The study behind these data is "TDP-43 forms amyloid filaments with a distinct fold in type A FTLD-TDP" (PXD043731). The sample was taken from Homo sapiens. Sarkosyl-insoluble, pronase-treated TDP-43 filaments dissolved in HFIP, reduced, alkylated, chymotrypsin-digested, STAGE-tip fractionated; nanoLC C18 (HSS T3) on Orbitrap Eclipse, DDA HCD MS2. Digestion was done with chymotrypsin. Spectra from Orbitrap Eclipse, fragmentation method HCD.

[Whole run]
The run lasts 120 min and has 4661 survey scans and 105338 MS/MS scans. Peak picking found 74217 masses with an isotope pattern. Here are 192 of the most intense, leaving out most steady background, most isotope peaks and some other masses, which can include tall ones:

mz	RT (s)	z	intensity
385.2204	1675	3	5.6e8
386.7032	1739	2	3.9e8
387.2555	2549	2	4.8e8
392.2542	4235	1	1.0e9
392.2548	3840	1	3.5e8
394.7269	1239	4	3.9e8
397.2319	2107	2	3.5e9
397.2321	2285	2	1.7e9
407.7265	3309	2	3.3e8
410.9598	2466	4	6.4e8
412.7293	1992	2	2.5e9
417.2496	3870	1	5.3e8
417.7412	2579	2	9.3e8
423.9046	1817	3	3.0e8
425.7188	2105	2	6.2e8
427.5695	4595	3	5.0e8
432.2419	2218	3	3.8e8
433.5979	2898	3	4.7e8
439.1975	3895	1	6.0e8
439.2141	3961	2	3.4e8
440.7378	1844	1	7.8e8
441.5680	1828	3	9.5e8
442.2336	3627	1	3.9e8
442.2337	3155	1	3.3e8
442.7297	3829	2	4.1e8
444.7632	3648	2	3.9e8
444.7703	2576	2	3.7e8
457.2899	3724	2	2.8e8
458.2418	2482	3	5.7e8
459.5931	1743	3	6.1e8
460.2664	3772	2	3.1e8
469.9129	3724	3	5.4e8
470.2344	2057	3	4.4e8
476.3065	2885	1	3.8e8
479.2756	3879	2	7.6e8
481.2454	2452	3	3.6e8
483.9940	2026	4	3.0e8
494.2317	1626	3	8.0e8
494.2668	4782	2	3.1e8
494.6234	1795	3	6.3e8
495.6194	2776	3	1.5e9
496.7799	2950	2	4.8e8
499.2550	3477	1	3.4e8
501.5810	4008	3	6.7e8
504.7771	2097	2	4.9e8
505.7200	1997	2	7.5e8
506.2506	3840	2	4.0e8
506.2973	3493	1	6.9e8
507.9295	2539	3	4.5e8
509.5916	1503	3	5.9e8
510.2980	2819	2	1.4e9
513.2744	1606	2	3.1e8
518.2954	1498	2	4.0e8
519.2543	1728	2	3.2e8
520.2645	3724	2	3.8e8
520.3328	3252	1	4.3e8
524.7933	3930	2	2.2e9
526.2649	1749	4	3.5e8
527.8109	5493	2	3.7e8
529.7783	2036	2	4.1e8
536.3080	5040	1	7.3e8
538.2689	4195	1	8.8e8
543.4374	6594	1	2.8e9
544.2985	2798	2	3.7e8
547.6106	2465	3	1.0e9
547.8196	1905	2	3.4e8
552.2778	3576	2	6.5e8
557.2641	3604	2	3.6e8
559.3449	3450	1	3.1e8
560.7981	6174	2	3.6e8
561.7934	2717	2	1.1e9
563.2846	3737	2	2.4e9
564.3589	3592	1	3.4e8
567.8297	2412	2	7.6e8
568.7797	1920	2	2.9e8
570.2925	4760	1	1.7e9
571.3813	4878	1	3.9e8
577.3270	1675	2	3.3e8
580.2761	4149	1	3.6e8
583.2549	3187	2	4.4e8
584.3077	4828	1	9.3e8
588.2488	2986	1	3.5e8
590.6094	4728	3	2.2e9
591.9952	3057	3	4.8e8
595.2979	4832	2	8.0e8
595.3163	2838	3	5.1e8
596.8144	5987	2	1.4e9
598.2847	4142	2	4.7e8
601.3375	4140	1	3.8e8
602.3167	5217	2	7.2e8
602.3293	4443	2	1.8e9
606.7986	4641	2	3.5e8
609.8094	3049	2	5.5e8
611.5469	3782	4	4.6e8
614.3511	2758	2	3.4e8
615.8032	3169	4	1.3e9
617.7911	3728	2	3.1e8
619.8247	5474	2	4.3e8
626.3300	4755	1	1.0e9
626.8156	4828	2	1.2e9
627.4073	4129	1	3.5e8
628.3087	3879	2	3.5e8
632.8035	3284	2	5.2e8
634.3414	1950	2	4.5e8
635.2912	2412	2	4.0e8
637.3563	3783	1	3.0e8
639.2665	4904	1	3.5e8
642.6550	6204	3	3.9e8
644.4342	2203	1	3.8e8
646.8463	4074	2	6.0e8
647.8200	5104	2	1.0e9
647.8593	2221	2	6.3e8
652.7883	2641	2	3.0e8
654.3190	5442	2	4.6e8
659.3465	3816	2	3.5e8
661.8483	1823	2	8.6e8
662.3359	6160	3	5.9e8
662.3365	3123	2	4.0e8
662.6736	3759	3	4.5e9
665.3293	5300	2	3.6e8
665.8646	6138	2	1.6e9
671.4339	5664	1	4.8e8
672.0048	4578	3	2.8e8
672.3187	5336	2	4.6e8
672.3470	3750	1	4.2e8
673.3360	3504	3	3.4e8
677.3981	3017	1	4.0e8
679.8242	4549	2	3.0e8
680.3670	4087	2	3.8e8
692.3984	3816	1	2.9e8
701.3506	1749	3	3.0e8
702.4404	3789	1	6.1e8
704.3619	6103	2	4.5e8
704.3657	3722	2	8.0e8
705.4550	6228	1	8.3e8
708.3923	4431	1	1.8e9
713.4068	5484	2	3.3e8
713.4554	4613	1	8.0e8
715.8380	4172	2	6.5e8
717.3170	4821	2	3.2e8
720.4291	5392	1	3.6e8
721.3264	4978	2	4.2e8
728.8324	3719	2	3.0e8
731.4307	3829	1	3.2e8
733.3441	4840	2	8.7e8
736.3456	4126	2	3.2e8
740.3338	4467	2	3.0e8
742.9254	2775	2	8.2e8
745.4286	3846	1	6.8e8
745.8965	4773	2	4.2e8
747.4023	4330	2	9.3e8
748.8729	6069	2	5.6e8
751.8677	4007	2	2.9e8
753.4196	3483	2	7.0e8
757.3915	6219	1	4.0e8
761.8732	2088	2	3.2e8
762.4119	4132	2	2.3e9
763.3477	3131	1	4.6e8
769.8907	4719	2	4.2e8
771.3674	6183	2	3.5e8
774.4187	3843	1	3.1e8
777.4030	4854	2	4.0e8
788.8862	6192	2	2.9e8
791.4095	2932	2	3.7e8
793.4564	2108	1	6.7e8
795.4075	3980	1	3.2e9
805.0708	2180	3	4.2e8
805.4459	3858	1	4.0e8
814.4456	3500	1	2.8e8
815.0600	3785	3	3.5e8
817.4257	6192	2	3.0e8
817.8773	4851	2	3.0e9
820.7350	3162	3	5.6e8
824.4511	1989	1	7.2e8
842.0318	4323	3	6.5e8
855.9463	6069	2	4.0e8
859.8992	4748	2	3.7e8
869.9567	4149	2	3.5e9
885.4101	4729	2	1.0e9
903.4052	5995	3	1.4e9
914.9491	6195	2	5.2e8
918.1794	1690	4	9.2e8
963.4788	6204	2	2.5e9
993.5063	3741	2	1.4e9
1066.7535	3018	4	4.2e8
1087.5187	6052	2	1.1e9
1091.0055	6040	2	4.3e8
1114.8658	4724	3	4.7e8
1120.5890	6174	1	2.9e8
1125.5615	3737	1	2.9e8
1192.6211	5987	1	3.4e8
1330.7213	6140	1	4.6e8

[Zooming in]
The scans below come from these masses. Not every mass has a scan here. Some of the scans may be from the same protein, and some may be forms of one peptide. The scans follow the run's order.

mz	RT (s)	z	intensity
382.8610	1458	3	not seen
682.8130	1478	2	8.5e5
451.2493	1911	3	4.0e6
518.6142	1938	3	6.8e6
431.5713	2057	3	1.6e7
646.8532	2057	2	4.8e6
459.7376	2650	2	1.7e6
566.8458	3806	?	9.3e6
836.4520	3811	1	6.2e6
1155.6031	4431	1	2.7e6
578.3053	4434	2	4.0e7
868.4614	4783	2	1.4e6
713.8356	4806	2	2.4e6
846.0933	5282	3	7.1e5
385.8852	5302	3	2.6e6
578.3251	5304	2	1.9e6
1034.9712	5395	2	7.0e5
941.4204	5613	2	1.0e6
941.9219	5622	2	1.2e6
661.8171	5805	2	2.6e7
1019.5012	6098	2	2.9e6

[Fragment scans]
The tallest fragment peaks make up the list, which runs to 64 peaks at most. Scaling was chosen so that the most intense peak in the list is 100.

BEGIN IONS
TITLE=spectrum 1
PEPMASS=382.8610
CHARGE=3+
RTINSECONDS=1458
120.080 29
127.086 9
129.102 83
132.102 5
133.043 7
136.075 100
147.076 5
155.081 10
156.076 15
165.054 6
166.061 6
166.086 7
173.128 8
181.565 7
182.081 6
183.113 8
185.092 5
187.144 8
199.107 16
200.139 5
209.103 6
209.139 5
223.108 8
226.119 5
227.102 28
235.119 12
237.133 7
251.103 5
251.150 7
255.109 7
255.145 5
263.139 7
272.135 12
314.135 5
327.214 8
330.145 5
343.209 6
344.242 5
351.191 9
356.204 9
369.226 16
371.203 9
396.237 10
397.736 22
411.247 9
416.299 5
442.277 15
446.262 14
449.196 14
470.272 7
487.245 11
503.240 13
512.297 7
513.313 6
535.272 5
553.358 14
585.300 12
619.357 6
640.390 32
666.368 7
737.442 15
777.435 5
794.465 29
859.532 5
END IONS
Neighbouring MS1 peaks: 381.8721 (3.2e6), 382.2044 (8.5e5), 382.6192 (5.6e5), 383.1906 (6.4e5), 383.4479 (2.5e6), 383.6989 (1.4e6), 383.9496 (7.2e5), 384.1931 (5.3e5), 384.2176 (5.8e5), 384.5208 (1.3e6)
Interpreted peaks: y3 (449.196), b2 (272.135), b3 (371.203), b4 (470.272), b5 (585.300), b2-NH3 (255.109), a3 (343.209), a4 (442.277), imm(C(cam)) (133.043)
Peptide: DRVVDLC(+57.02)RN (0.90)
Source protein: Alkyldihydroxyacetonephosphate synthase, peroxisomal (AGPS, O00116)

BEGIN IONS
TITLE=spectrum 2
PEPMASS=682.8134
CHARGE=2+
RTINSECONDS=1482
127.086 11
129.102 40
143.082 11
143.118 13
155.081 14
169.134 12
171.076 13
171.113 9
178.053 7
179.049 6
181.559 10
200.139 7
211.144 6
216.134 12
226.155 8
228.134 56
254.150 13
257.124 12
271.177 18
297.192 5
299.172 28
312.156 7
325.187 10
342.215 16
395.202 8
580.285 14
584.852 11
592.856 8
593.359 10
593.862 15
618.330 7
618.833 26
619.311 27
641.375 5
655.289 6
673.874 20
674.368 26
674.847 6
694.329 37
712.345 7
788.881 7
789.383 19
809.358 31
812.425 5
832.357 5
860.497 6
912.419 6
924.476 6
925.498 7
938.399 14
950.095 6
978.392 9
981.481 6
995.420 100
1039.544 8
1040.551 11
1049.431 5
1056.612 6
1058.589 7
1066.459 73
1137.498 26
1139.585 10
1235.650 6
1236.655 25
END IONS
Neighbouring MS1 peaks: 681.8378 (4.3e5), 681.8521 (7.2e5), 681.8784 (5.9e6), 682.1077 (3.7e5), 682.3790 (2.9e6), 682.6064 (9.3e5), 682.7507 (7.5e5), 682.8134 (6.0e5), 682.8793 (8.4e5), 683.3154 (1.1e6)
Interpreted peaks: y3 (395.202), y5 (580.285), y6 (694.329), y7 (809.358), y8 (938.399), y9 (995.420), y10 (1066.459), y11 (1137.498), b3 (228.134), b4 (299.172), y9-NH3 (978.392), y10-NH3 (1049.431), a3 (200.139), a4 (271.177), int. AA (143.082), int. GL-CO (143.118), int. GL (171.113)
Peptide: GGLAAGEDNGQRGY (0.99)
Source protein: Alkyldihydroxyacetonephosphate synthase, peroxisomal (AGPS, O00116)

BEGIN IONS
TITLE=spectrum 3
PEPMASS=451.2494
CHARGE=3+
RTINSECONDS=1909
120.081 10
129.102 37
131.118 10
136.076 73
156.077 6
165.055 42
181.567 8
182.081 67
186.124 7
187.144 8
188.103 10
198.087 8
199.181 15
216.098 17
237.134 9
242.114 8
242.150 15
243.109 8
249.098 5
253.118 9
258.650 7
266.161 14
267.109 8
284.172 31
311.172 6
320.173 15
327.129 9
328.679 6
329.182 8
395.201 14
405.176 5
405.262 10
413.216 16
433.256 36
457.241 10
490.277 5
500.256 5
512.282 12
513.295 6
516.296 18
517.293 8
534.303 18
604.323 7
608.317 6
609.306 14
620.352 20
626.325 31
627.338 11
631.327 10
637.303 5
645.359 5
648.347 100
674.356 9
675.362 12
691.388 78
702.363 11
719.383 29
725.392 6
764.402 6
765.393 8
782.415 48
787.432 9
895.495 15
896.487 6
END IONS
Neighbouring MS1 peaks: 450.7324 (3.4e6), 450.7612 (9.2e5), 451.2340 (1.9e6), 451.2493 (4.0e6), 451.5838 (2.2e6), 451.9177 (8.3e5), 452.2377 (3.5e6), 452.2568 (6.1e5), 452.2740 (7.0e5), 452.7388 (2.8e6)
Interpreted peaks: y2 (284.172), y3 (413.216), y4 (512.282), y5 (626.325), y6 (725.392), y7 (782.415), y8 (895.495), b2 (242.150), b4 (457.241), y1-H2O (129.102), y2-H2O (266.161), y3-H2O (395.201), y5-H2O (608.317), y5-NH3 (609.306), y7-H2O (764.402), y7-NH3 (765.393), int. NTL-H2O (311.172), int. NTL (329.182)
Peptide: IQNTLGVNVEHK (0.99)
Source protein: Alkyldihydroxyacetonephosphate synthase, peroxisomal (AGPS, O00116)

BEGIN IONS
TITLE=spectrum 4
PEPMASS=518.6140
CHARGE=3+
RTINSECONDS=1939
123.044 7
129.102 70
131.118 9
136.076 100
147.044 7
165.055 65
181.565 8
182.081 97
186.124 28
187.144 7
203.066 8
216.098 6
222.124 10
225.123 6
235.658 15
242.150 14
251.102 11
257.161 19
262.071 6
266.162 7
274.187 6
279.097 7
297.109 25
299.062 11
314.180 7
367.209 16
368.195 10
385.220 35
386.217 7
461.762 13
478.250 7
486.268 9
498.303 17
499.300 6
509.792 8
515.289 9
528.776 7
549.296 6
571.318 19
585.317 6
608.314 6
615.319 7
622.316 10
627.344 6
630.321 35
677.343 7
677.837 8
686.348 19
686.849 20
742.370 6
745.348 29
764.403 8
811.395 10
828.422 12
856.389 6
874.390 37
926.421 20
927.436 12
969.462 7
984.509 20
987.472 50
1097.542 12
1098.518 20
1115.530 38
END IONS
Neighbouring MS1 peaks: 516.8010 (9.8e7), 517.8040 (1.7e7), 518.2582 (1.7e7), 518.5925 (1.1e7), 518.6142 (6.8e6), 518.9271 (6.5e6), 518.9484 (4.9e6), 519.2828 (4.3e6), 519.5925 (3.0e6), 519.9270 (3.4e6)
Compared with scan 3, the neutral mass is about 202.09 Da heavier. The peaks in common include that scan's b2. Moved by the same mass: that scan's y2 to 486.268 (y4 here), y3 to 615.319 (y5 here), y5 to 828.422 (y7 here), y7 to 984.509 (y9 here).
Interpreted peaks: y4 (486.268), y5 (615.319), y7 (828.422), y9 (984.509), y10++ (549.296), b2 (242.150), b6 (627.344), y7-NH3 (811.395), b2-NH3 (225.123)
Peptide: IQNTLGVNVEHKTT (0.90)
Source protein: Alkyldihydroxyacetonephosphate synthase, peroxisomal (AGPS, O00116)

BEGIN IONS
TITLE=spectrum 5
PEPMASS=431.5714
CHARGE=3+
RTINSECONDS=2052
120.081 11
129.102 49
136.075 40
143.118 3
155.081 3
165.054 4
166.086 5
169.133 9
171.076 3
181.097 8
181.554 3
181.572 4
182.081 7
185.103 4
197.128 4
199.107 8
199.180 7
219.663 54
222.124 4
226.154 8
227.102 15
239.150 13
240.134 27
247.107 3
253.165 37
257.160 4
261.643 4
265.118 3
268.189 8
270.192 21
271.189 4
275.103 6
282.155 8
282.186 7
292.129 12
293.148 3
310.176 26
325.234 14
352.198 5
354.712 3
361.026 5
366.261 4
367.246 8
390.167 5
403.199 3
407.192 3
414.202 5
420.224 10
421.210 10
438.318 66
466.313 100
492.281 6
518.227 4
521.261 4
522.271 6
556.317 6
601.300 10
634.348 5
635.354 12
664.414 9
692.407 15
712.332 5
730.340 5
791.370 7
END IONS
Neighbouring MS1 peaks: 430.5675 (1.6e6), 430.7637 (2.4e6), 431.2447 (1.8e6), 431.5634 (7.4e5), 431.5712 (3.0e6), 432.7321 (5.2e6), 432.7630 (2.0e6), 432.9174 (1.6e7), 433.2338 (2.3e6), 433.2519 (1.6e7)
Interpreted peaks: y1 (182.081), y2 (310.176), y4 (601.300), y5 (730.340), y6++ (414.202), b2 (270.192), b3 (367.246), b4 (466.313), b5++ (282.186), b6 (692.407), b9++ (556.317), y2-NH3 (293.148), y3-H2O (420.224), y3-NH3 (421.210), y5-H2O (712.332), b2-NH3 (253.165), a4 (438.318), a6 (664.414), int. PEY (390.167), int. PEYQ (518.227), imm(Y) (136.075)
Peptide: IRPVPEYQKY (0.99)
Source protein: Alkyldihydroxyacetonephosphate synthase, peroxisomal (AGPS, O00116)

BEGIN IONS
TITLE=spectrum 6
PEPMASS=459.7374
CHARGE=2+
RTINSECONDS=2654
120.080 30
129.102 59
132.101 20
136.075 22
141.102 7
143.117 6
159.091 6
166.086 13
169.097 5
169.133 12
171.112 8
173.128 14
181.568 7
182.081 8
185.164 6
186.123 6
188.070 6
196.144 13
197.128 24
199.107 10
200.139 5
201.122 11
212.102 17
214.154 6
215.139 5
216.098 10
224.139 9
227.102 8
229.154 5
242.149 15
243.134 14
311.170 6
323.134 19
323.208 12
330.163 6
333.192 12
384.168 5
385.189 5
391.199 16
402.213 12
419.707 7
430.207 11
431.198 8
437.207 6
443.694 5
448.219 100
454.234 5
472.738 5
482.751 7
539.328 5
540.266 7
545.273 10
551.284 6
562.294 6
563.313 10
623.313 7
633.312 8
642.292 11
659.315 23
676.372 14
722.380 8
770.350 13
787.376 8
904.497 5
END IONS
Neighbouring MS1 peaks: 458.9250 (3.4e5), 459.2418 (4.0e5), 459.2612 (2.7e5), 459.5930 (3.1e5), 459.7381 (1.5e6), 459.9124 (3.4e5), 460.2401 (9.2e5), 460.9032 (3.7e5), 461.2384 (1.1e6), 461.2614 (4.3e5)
Interpreted peaks: y1 (132.101), b2 (186.123), b3 (333.192), b4 (448.219), b5 (545.273), b6 (659.315), b6++ (330.163), b7 (787.376), y2-H2O (242.149), y2-NH3 (243.134), y4-NH3 (454.234), b2-NH3 (169.097), b4-H2O (430.207), b4-NH3 (431.198), b4-NH3++ (216.098), b6-NH3 (642.292), b7-NH3 (770.350), b7-H2O++ (385.189), imm(F) (120.080)
Peptide: KGFDPNQL (0.99)
Source protein: Alkyldihydroxyacetonephosphate synthase, peroxisomal (AGPS, O00116)

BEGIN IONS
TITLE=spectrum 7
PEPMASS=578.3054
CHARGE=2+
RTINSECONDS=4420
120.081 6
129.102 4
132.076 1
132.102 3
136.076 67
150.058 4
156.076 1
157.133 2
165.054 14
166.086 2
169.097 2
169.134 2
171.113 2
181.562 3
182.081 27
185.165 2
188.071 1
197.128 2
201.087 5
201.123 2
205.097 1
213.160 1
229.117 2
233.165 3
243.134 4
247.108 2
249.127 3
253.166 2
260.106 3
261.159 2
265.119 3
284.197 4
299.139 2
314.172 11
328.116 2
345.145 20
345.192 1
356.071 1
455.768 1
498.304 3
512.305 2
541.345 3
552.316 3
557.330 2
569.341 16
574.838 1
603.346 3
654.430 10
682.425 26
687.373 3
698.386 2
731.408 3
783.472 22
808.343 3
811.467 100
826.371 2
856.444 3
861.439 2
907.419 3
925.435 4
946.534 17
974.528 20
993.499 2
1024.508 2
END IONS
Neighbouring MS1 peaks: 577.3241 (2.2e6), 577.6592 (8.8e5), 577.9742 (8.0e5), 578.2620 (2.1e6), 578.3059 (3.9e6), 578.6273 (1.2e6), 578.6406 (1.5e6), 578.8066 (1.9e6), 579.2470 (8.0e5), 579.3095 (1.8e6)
Interpreted peaks: y1 (182.081), y2 (345.145), b4 (498.304), b5 (569.341), b6 (682.425), b7 (811.467), b8 (974.528), y8-H2O (1024.508), b2-NH3 (253.166), b5-NH3 (552.316), a5 (541.345), a6 (654.430), a7 (783.472), a8 (946.534), int. DL-CO (201.123), int. DL (229.117), int. LE (243.134), int. ALE (314.172), imm(Y) (136.076)
Peptide: IRDLALEYY (0.99)
Source protein: Alkyldihydroxyacetonephosphate synthase, peroxisomal (AGPS, O00116)

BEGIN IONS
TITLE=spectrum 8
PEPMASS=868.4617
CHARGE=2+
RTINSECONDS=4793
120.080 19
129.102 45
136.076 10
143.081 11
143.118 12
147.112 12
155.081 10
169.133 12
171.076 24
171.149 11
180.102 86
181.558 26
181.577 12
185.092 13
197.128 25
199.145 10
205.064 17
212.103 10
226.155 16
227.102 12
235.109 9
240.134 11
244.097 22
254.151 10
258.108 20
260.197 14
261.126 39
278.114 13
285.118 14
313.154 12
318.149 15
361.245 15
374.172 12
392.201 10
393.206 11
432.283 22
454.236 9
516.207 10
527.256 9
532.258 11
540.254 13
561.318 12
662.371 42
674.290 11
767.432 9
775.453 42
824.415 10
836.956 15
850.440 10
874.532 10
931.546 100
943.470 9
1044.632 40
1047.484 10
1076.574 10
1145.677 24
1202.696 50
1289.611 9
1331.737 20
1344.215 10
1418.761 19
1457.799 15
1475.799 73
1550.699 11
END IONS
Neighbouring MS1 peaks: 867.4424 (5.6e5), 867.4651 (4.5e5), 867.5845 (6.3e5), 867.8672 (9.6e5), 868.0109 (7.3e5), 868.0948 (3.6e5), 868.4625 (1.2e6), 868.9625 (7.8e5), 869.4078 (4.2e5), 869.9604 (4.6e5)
Interpreted peaks: y1 (147.112), y2 (260.197), y3 (361.245), y4 (432.283), y5 (561.318), y6 (662.371), y7 (775.453), y8 (874.532), y9 (931.546), y10 (1044.632), y11 (1145.677), y12 (1202.696), y13 (1331.737), y14 (1418.761), y15 (1475.799), b2 (261.126), b3 (318.149), y1-H2O (129.102), y15-H2O (1457.799), b2-CH4SO (197.128), b3-CH4SO (254.151), b5-H2O (516.207), b7-H2O (674.290), b10-H2O (943.470), int. M(+15.99)G (205.064)
Peptide: IM(+15.99)GSEGTLGVITEATIK (0.99)
Source protein: Alkyldihydroxyacetonephosphate synthase, peroxisomal (AGPS, O00116)

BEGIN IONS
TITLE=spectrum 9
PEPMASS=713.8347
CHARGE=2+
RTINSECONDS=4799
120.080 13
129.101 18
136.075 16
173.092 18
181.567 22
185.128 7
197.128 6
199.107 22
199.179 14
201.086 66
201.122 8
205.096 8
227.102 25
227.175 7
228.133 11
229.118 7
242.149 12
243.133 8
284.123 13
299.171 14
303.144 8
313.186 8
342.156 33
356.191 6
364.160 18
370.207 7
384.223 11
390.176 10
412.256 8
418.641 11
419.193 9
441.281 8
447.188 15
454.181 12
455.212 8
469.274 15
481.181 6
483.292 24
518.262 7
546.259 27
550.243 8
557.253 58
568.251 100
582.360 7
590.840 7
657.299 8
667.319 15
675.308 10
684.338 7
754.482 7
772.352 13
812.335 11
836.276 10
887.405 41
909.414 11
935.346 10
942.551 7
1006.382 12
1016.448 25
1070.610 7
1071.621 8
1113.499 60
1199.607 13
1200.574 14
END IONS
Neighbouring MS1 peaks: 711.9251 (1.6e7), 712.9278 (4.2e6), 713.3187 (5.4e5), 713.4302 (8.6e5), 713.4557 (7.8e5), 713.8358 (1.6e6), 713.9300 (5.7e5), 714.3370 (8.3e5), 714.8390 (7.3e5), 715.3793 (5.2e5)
Interpreted peaks: y1 (205.096), y2 (342.156), y4 (568.251), y5 (667.319), y7 (887.405), y8 (1016.448), y9 (1113.499), y9++ (557.253), b2 (201.086), y4-H2O (550.243), a2 (173.092), int. VP (197.128), int. PE-CO (199.107), int. PE (227.102), int. EI (243.133), int. PEG (284.123), int. PEH (364.160), int. PEGY (447.188), int. PEGYV (546.259), imm(Y) (136.075)
Peptide: AEIPEGYVPEHW (0.99)
Source protein: NADH dehydrogenase [ubiquinone] 1 beta subcomplex subunit 5, mitochondrial (NDUFB5, O43674)

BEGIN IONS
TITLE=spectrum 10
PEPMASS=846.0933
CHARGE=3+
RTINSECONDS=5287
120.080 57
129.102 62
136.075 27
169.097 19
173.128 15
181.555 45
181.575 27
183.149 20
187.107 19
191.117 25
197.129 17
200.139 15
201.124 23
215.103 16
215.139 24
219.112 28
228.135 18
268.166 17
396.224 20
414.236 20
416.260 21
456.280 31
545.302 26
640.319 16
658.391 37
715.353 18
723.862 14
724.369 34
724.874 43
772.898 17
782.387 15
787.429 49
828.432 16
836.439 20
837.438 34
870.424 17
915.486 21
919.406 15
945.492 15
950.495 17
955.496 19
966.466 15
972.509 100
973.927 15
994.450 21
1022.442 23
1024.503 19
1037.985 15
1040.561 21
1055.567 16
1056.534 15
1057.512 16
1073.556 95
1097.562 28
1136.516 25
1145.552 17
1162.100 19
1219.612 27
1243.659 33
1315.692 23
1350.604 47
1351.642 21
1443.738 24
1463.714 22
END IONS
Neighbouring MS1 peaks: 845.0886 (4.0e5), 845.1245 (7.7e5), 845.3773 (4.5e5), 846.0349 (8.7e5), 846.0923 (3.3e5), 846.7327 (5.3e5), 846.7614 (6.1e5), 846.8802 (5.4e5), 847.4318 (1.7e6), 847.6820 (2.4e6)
Interpreted peaks: y3 (416.260), y4 (545.302), y5 (658.391), y6 (787.429), y7 (915.486), y8 (972.509), y9 (1073.556), y11 (1243.659), y13 (1443.738), b2 (215.103), b9 (994.450), b14 (1463.714), y9-NH3 (1056.534), a2 (187.107), a9 (966.466)
Peptide: VDENNLTAHVEAGITGQELERQL (0.99)
Source protein: Alkyldihydroxyacetonephosphate synthase, peroxisomal (AGPS, O00116)

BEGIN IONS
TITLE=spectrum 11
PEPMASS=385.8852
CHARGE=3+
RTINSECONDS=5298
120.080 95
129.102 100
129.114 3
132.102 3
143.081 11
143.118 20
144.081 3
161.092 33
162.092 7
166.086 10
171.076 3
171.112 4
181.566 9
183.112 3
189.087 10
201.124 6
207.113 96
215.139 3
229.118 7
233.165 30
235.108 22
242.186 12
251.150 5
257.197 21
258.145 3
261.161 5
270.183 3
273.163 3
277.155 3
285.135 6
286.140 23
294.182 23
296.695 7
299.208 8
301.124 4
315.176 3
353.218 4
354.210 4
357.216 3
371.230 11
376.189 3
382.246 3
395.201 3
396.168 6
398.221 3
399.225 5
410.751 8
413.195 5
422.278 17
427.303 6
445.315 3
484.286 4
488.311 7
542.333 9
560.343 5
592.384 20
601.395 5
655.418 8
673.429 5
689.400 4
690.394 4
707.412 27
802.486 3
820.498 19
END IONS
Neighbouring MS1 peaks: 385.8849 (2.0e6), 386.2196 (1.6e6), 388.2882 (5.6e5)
Interpreted peaks: y1 (166.086), y2 (294.182), y3 (422.278), y5 (592.384), y5++ (296.695), y6 (707.412), y6++ (354.210), y7 (820.498), y7++ (410.751), y8++ (484.286), b2 (189.087), y2-NH3 (277.155), y6-H2O (689.400), y7-H2O (802.486), b2-H2O (171.076), a2 (161.092), int. LDG (286.140), int. GLK (299.208), int. FLD (376.189), int. LDGL (399.225), int. GLKK (427.303), imm(F) (120.080)
Peptide: TSFLDGLKKF (0.99)
Source protein: Alkyldihydroxyacetonephosphate synthase, peroxisomal (AGPS, O00116)

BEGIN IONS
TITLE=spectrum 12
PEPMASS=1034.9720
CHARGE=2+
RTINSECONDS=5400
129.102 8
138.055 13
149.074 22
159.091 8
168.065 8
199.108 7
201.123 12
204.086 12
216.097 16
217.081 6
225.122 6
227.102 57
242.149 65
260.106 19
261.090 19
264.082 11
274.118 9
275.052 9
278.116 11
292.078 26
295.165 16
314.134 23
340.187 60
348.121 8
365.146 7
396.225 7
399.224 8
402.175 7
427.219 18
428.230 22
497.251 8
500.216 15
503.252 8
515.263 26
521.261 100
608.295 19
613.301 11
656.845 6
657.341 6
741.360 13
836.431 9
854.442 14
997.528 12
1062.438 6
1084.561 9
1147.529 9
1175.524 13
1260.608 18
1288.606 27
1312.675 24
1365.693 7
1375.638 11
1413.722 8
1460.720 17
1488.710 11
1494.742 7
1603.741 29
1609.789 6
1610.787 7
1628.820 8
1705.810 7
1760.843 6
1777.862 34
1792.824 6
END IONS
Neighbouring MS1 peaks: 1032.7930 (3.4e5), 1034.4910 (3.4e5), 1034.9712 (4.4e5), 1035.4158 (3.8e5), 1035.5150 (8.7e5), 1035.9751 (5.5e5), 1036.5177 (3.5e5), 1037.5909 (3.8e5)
Interpreted peaks: y2 (278.116), y3 (365.146), y12 (1365.693), y13 (1494.742), y14 (1609.789), y16 (1777.862), b2 (292.078), b9 (1062.438), b10 (1175.524), b11 (1288.606), b12 (1375.638), b13 (1488.710), b14 (1603.741), y2-H2O (260.106), y2-NH3 (261.090), y3-NH3 (348.121), y16-NH3 (1760.843), a2 (264.082), a10 (1147.529), a11 (1260.608), a13 (1460.720), y14 isotope (1610.787)
Peptide: MC(+57.02)PADETRTIISLDTSQM (0.99)
Source protein: Alkyldihydroxyacetonephosphate synthase, peroxisomal (AGPS, O00116)

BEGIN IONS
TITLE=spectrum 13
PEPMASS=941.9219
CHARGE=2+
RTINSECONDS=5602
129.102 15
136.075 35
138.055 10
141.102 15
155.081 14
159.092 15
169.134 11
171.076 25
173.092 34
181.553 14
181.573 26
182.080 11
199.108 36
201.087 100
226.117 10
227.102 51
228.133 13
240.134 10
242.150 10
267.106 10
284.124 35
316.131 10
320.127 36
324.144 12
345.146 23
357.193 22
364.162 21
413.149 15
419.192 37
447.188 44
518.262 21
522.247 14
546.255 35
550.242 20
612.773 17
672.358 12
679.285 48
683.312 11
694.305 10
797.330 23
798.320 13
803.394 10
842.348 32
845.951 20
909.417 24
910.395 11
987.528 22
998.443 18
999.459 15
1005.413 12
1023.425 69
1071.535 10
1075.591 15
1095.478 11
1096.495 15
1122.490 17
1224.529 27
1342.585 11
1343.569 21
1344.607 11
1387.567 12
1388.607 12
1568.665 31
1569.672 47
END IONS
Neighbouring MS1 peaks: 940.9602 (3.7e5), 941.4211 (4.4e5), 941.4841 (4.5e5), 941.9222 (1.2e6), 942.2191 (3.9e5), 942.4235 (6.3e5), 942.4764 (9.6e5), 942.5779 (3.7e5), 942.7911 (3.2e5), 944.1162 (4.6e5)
Interpreted peaks: y1 (182.080), y2 (345.146), y5 (797.330), y7 (1023.425), y8 (1122.490), y10 (1342.585), y12 (1568.665), b2 (201.087), y7-H2O (1005.413), b5-H2O (522.247), a2 (173.092), int. PEG (284.124), int. PEH (364.162), int. PEGY (447.188), int. PEGYV (546.255), int. PEHW (550.242), int. PEHWE (679.285), int. PEHWEY (842.348), imm(Y) (136.075), imm(W) (159.092), y12 isotope (1569.672)
Peptide: AEIPEGYVPEHWEYY via the M+1 peak (0.99)
Source protein: NADH dehydrogenase [ubiquinone] 1 beta subcomplex subunit 5, mitochondrial (NDUFB5, O43674)

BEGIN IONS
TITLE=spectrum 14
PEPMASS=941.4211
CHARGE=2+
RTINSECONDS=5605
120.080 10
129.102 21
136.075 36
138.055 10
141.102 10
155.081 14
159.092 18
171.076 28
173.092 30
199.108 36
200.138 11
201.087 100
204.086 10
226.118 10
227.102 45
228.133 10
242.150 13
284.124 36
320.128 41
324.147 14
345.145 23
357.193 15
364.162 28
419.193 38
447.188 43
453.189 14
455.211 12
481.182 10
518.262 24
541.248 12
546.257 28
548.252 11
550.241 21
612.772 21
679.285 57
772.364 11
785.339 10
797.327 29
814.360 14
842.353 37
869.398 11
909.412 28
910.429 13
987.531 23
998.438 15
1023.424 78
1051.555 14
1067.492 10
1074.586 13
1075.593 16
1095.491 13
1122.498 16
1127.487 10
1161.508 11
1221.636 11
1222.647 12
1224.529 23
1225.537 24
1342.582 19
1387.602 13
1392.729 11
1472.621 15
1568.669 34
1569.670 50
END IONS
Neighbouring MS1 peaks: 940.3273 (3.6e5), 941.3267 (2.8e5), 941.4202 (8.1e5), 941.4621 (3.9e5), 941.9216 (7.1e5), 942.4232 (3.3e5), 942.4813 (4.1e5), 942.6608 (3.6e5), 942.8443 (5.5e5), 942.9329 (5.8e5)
Against scan 9, this peptide measures about 455.17 Da heavier. The peaks in common include scan 9's b2. Moved by the same mass: scan 9's y2 to 797.327 (y5 here), y4 to 1023.424 (y7 here), y5 to 1122.498 (y8 here), y7 to 1342.582 (y10 here), y9 to 1568.669 (y12 here).
Interpreted peaks: y2 (345.145), y5 (797.327), y7 (1023.424), y8 (1122.498), y10 (1342.582), y12 (1568.669), b2 (201.087), b10-H2O (1067.492), a2 (173.092), int. PEG (284.124), int. PEH (364.162), int. PEGY (447.188), int. EHW (453.189), int. PEGYV (546.257), int. PEHW (550.241), int. PEHWE (679.285), int. PEHWEY (842.353), imm(Y) (136.075), imm(W) (159.092), y12 isotope (1569.670)
Peptide: AEIPEGYVPEHWEYY (0.99)
Source protein: NADH dehydrogenase [ubiquinone] 1 beta subcomplex subunit 5, mitochondrial (NDUFB5, O43674)

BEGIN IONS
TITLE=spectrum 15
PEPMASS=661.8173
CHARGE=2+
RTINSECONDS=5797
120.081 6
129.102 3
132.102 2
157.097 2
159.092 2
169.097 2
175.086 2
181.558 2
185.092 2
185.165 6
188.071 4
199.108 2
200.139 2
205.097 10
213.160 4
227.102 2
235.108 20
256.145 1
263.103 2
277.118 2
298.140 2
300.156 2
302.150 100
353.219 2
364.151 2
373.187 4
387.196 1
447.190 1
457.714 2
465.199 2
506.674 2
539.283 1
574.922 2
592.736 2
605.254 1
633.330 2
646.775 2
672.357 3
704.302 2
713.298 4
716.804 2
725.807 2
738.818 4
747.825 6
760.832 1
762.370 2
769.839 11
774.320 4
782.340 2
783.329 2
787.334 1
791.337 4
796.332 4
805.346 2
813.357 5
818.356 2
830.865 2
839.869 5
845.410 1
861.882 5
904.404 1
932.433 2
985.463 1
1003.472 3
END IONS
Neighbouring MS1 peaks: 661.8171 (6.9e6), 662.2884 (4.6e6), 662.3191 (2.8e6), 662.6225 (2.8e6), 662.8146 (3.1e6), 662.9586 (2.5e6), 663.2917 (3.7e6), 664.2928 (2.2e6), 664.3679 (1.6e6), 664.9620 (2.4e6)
Interpreted peaks: y1 (205.097), y2 (302.150), y3 (373.187), b2 (213.160), b6 (633.330), b7 (762.370), b8-H2O (845.410), b9-H2O (932.433), b10-H2O (1003.472), a2 (185.165), int. AP (169.097), int. SF (235.108), int. FE (277.118), int. LGE (300.156), int. ESF (364.151), int. SFET (465.199), imm(F) (120.081), imm(W) (159.092)
Peptide: VLGESFETSAPW (0.99)
Source protein: Alkyldihydroxyacetonephosphate synthase, peroxisomal (AGPS, O00116)

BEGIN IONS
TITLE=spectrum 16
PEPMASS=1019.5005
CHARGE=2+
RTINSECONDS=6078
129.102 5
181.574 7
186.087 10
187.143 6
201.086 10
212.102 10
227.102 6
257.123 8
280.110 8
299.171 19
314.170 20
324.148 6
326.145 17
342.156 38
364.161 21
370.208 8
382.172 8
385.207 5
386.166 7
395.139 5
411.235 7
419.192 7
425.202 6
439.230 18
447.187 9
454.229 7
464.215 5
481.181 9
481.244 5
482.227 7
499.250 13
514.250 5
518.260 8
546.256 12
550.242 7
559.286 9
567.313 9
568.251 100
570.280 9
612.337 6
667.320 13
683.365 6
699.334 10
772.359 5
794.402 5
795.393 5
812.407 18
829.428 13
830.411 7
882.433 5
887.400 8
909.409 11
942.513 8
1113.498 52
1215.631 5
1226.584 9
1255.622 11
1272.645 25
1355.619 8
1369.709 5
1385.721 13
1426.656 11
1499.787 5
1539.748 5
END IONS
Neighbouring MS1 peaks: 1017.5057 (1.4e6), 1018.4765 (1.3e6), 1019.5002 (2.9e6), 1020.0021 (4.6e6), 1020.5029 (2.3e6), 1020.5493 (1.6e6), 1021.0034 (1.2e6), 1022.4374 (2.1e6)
Compared with scan 9, this peptide measures about 611.33 Da heavier. Shared peaks include scan 9's y2, y4, y5, y7 and y9. Moved by the same mass: that scan's b2 to 812.407 (b8 here).
Interpreted peaks: y2 (342.156), y4 (568.251), y5 (667.320), y7 (887.400), y9 (1113.498), y10 (1226.584), y11 (1355.619), y12 (1426.656), y13 (1539.748), b3 (299.171), b4 (370.208), b5 (499.250), b6 (612.337), b7 (683.365), b8 (812.407), y2-H2O (324.148), y4-H2O (550.242), b5-H2O (481.244), b5-NH3 (482.227), b8-H2O (794.402), b8-NH3 (795.393), int. GQ (186.087), int. AE (201.086), int. PE (227.102), int. GQA (257.123), int. AEL (314.170), int. PEH (364.161), int. AELA (385.207), int. GQAE (386.166), int. PEGY (447.187), int. PEGYV (546.256)
Peptide: IGQAELAEIPEGYVPEHW (0.99)
Source protein: NADH dehydrogenase [ubiquinone] 1 beta subcomplex subunit 5, mitochondrial (NDUFB5, O43674)

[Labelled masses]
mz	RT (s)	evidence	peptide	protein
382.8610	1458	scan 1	DRVVDLC(+57.02)RN	AGPS
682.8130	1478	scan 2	GGLAAGEDNGQRGY	AGPS
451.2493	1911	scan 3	IQNTLGVNVEHK	AGPS
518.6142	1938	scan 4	IQNTLGVNVEHKTT	AGPS
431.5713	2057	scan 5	IRPVPEYQKY	AGPS
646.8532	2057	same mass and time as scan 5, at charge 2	IRPVPEYQKY	AGPS
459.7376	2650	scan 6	KGFDPNQL	AGPS
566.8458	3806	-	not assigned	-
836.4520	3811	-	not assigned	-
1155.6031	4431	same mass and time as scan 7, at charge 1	IRDLALEYY	AGPS
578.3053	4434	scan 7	IRDLALEYY	AGPS
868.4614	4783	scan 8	IM(+15.99)GSEGTLGVITEATIK	AGPS
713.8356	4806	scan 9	AEIPEGYVPEHW	NDUFB5
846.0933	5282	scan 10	VDENNLTAHVEAGITGQELERQL	AGPS
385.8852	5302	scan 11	TSFLDGLKKF	AGPS
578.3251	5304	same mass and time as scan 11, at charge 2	TSFLDGLKKF	AGPS
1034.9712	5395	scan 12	MC(+57.02)PADETRTIISLDTSQM	AGPS
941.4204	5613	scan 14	AEIPEGYVPEHWEYY	NDUFB5
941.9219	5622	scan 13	AEIPEGYVPEHWEYY via the M+1 peak	NDUFB5
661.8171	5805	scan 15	VLGESFETSAPW	AGPS
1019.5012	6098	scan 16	IGQAELAEIPEGYVPEHW	NDUFB5

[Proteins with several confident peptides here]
- Scans 1, 2, 3, 4, 5, 6, 7, 8, 10, 11, 12 and 15: 12 peptides of Alkyldihydroxyacetonephosphate synthase, peroxisomal (AGPS, O00116). These scans cover residues 132-145, 246-263, 269-291, 364-390, 441-450, 456-463, 492-505 and 514-543 of its 658 residues.
- Scans 9, 13, 14 and 16: 3 peptides of NADH dehydrogenase [ubiquinone] 1 beta subcomplex subunit 5, mitochondrial (NDUFB5, O43674). These scans cover residues 93-113 of its 189 residues.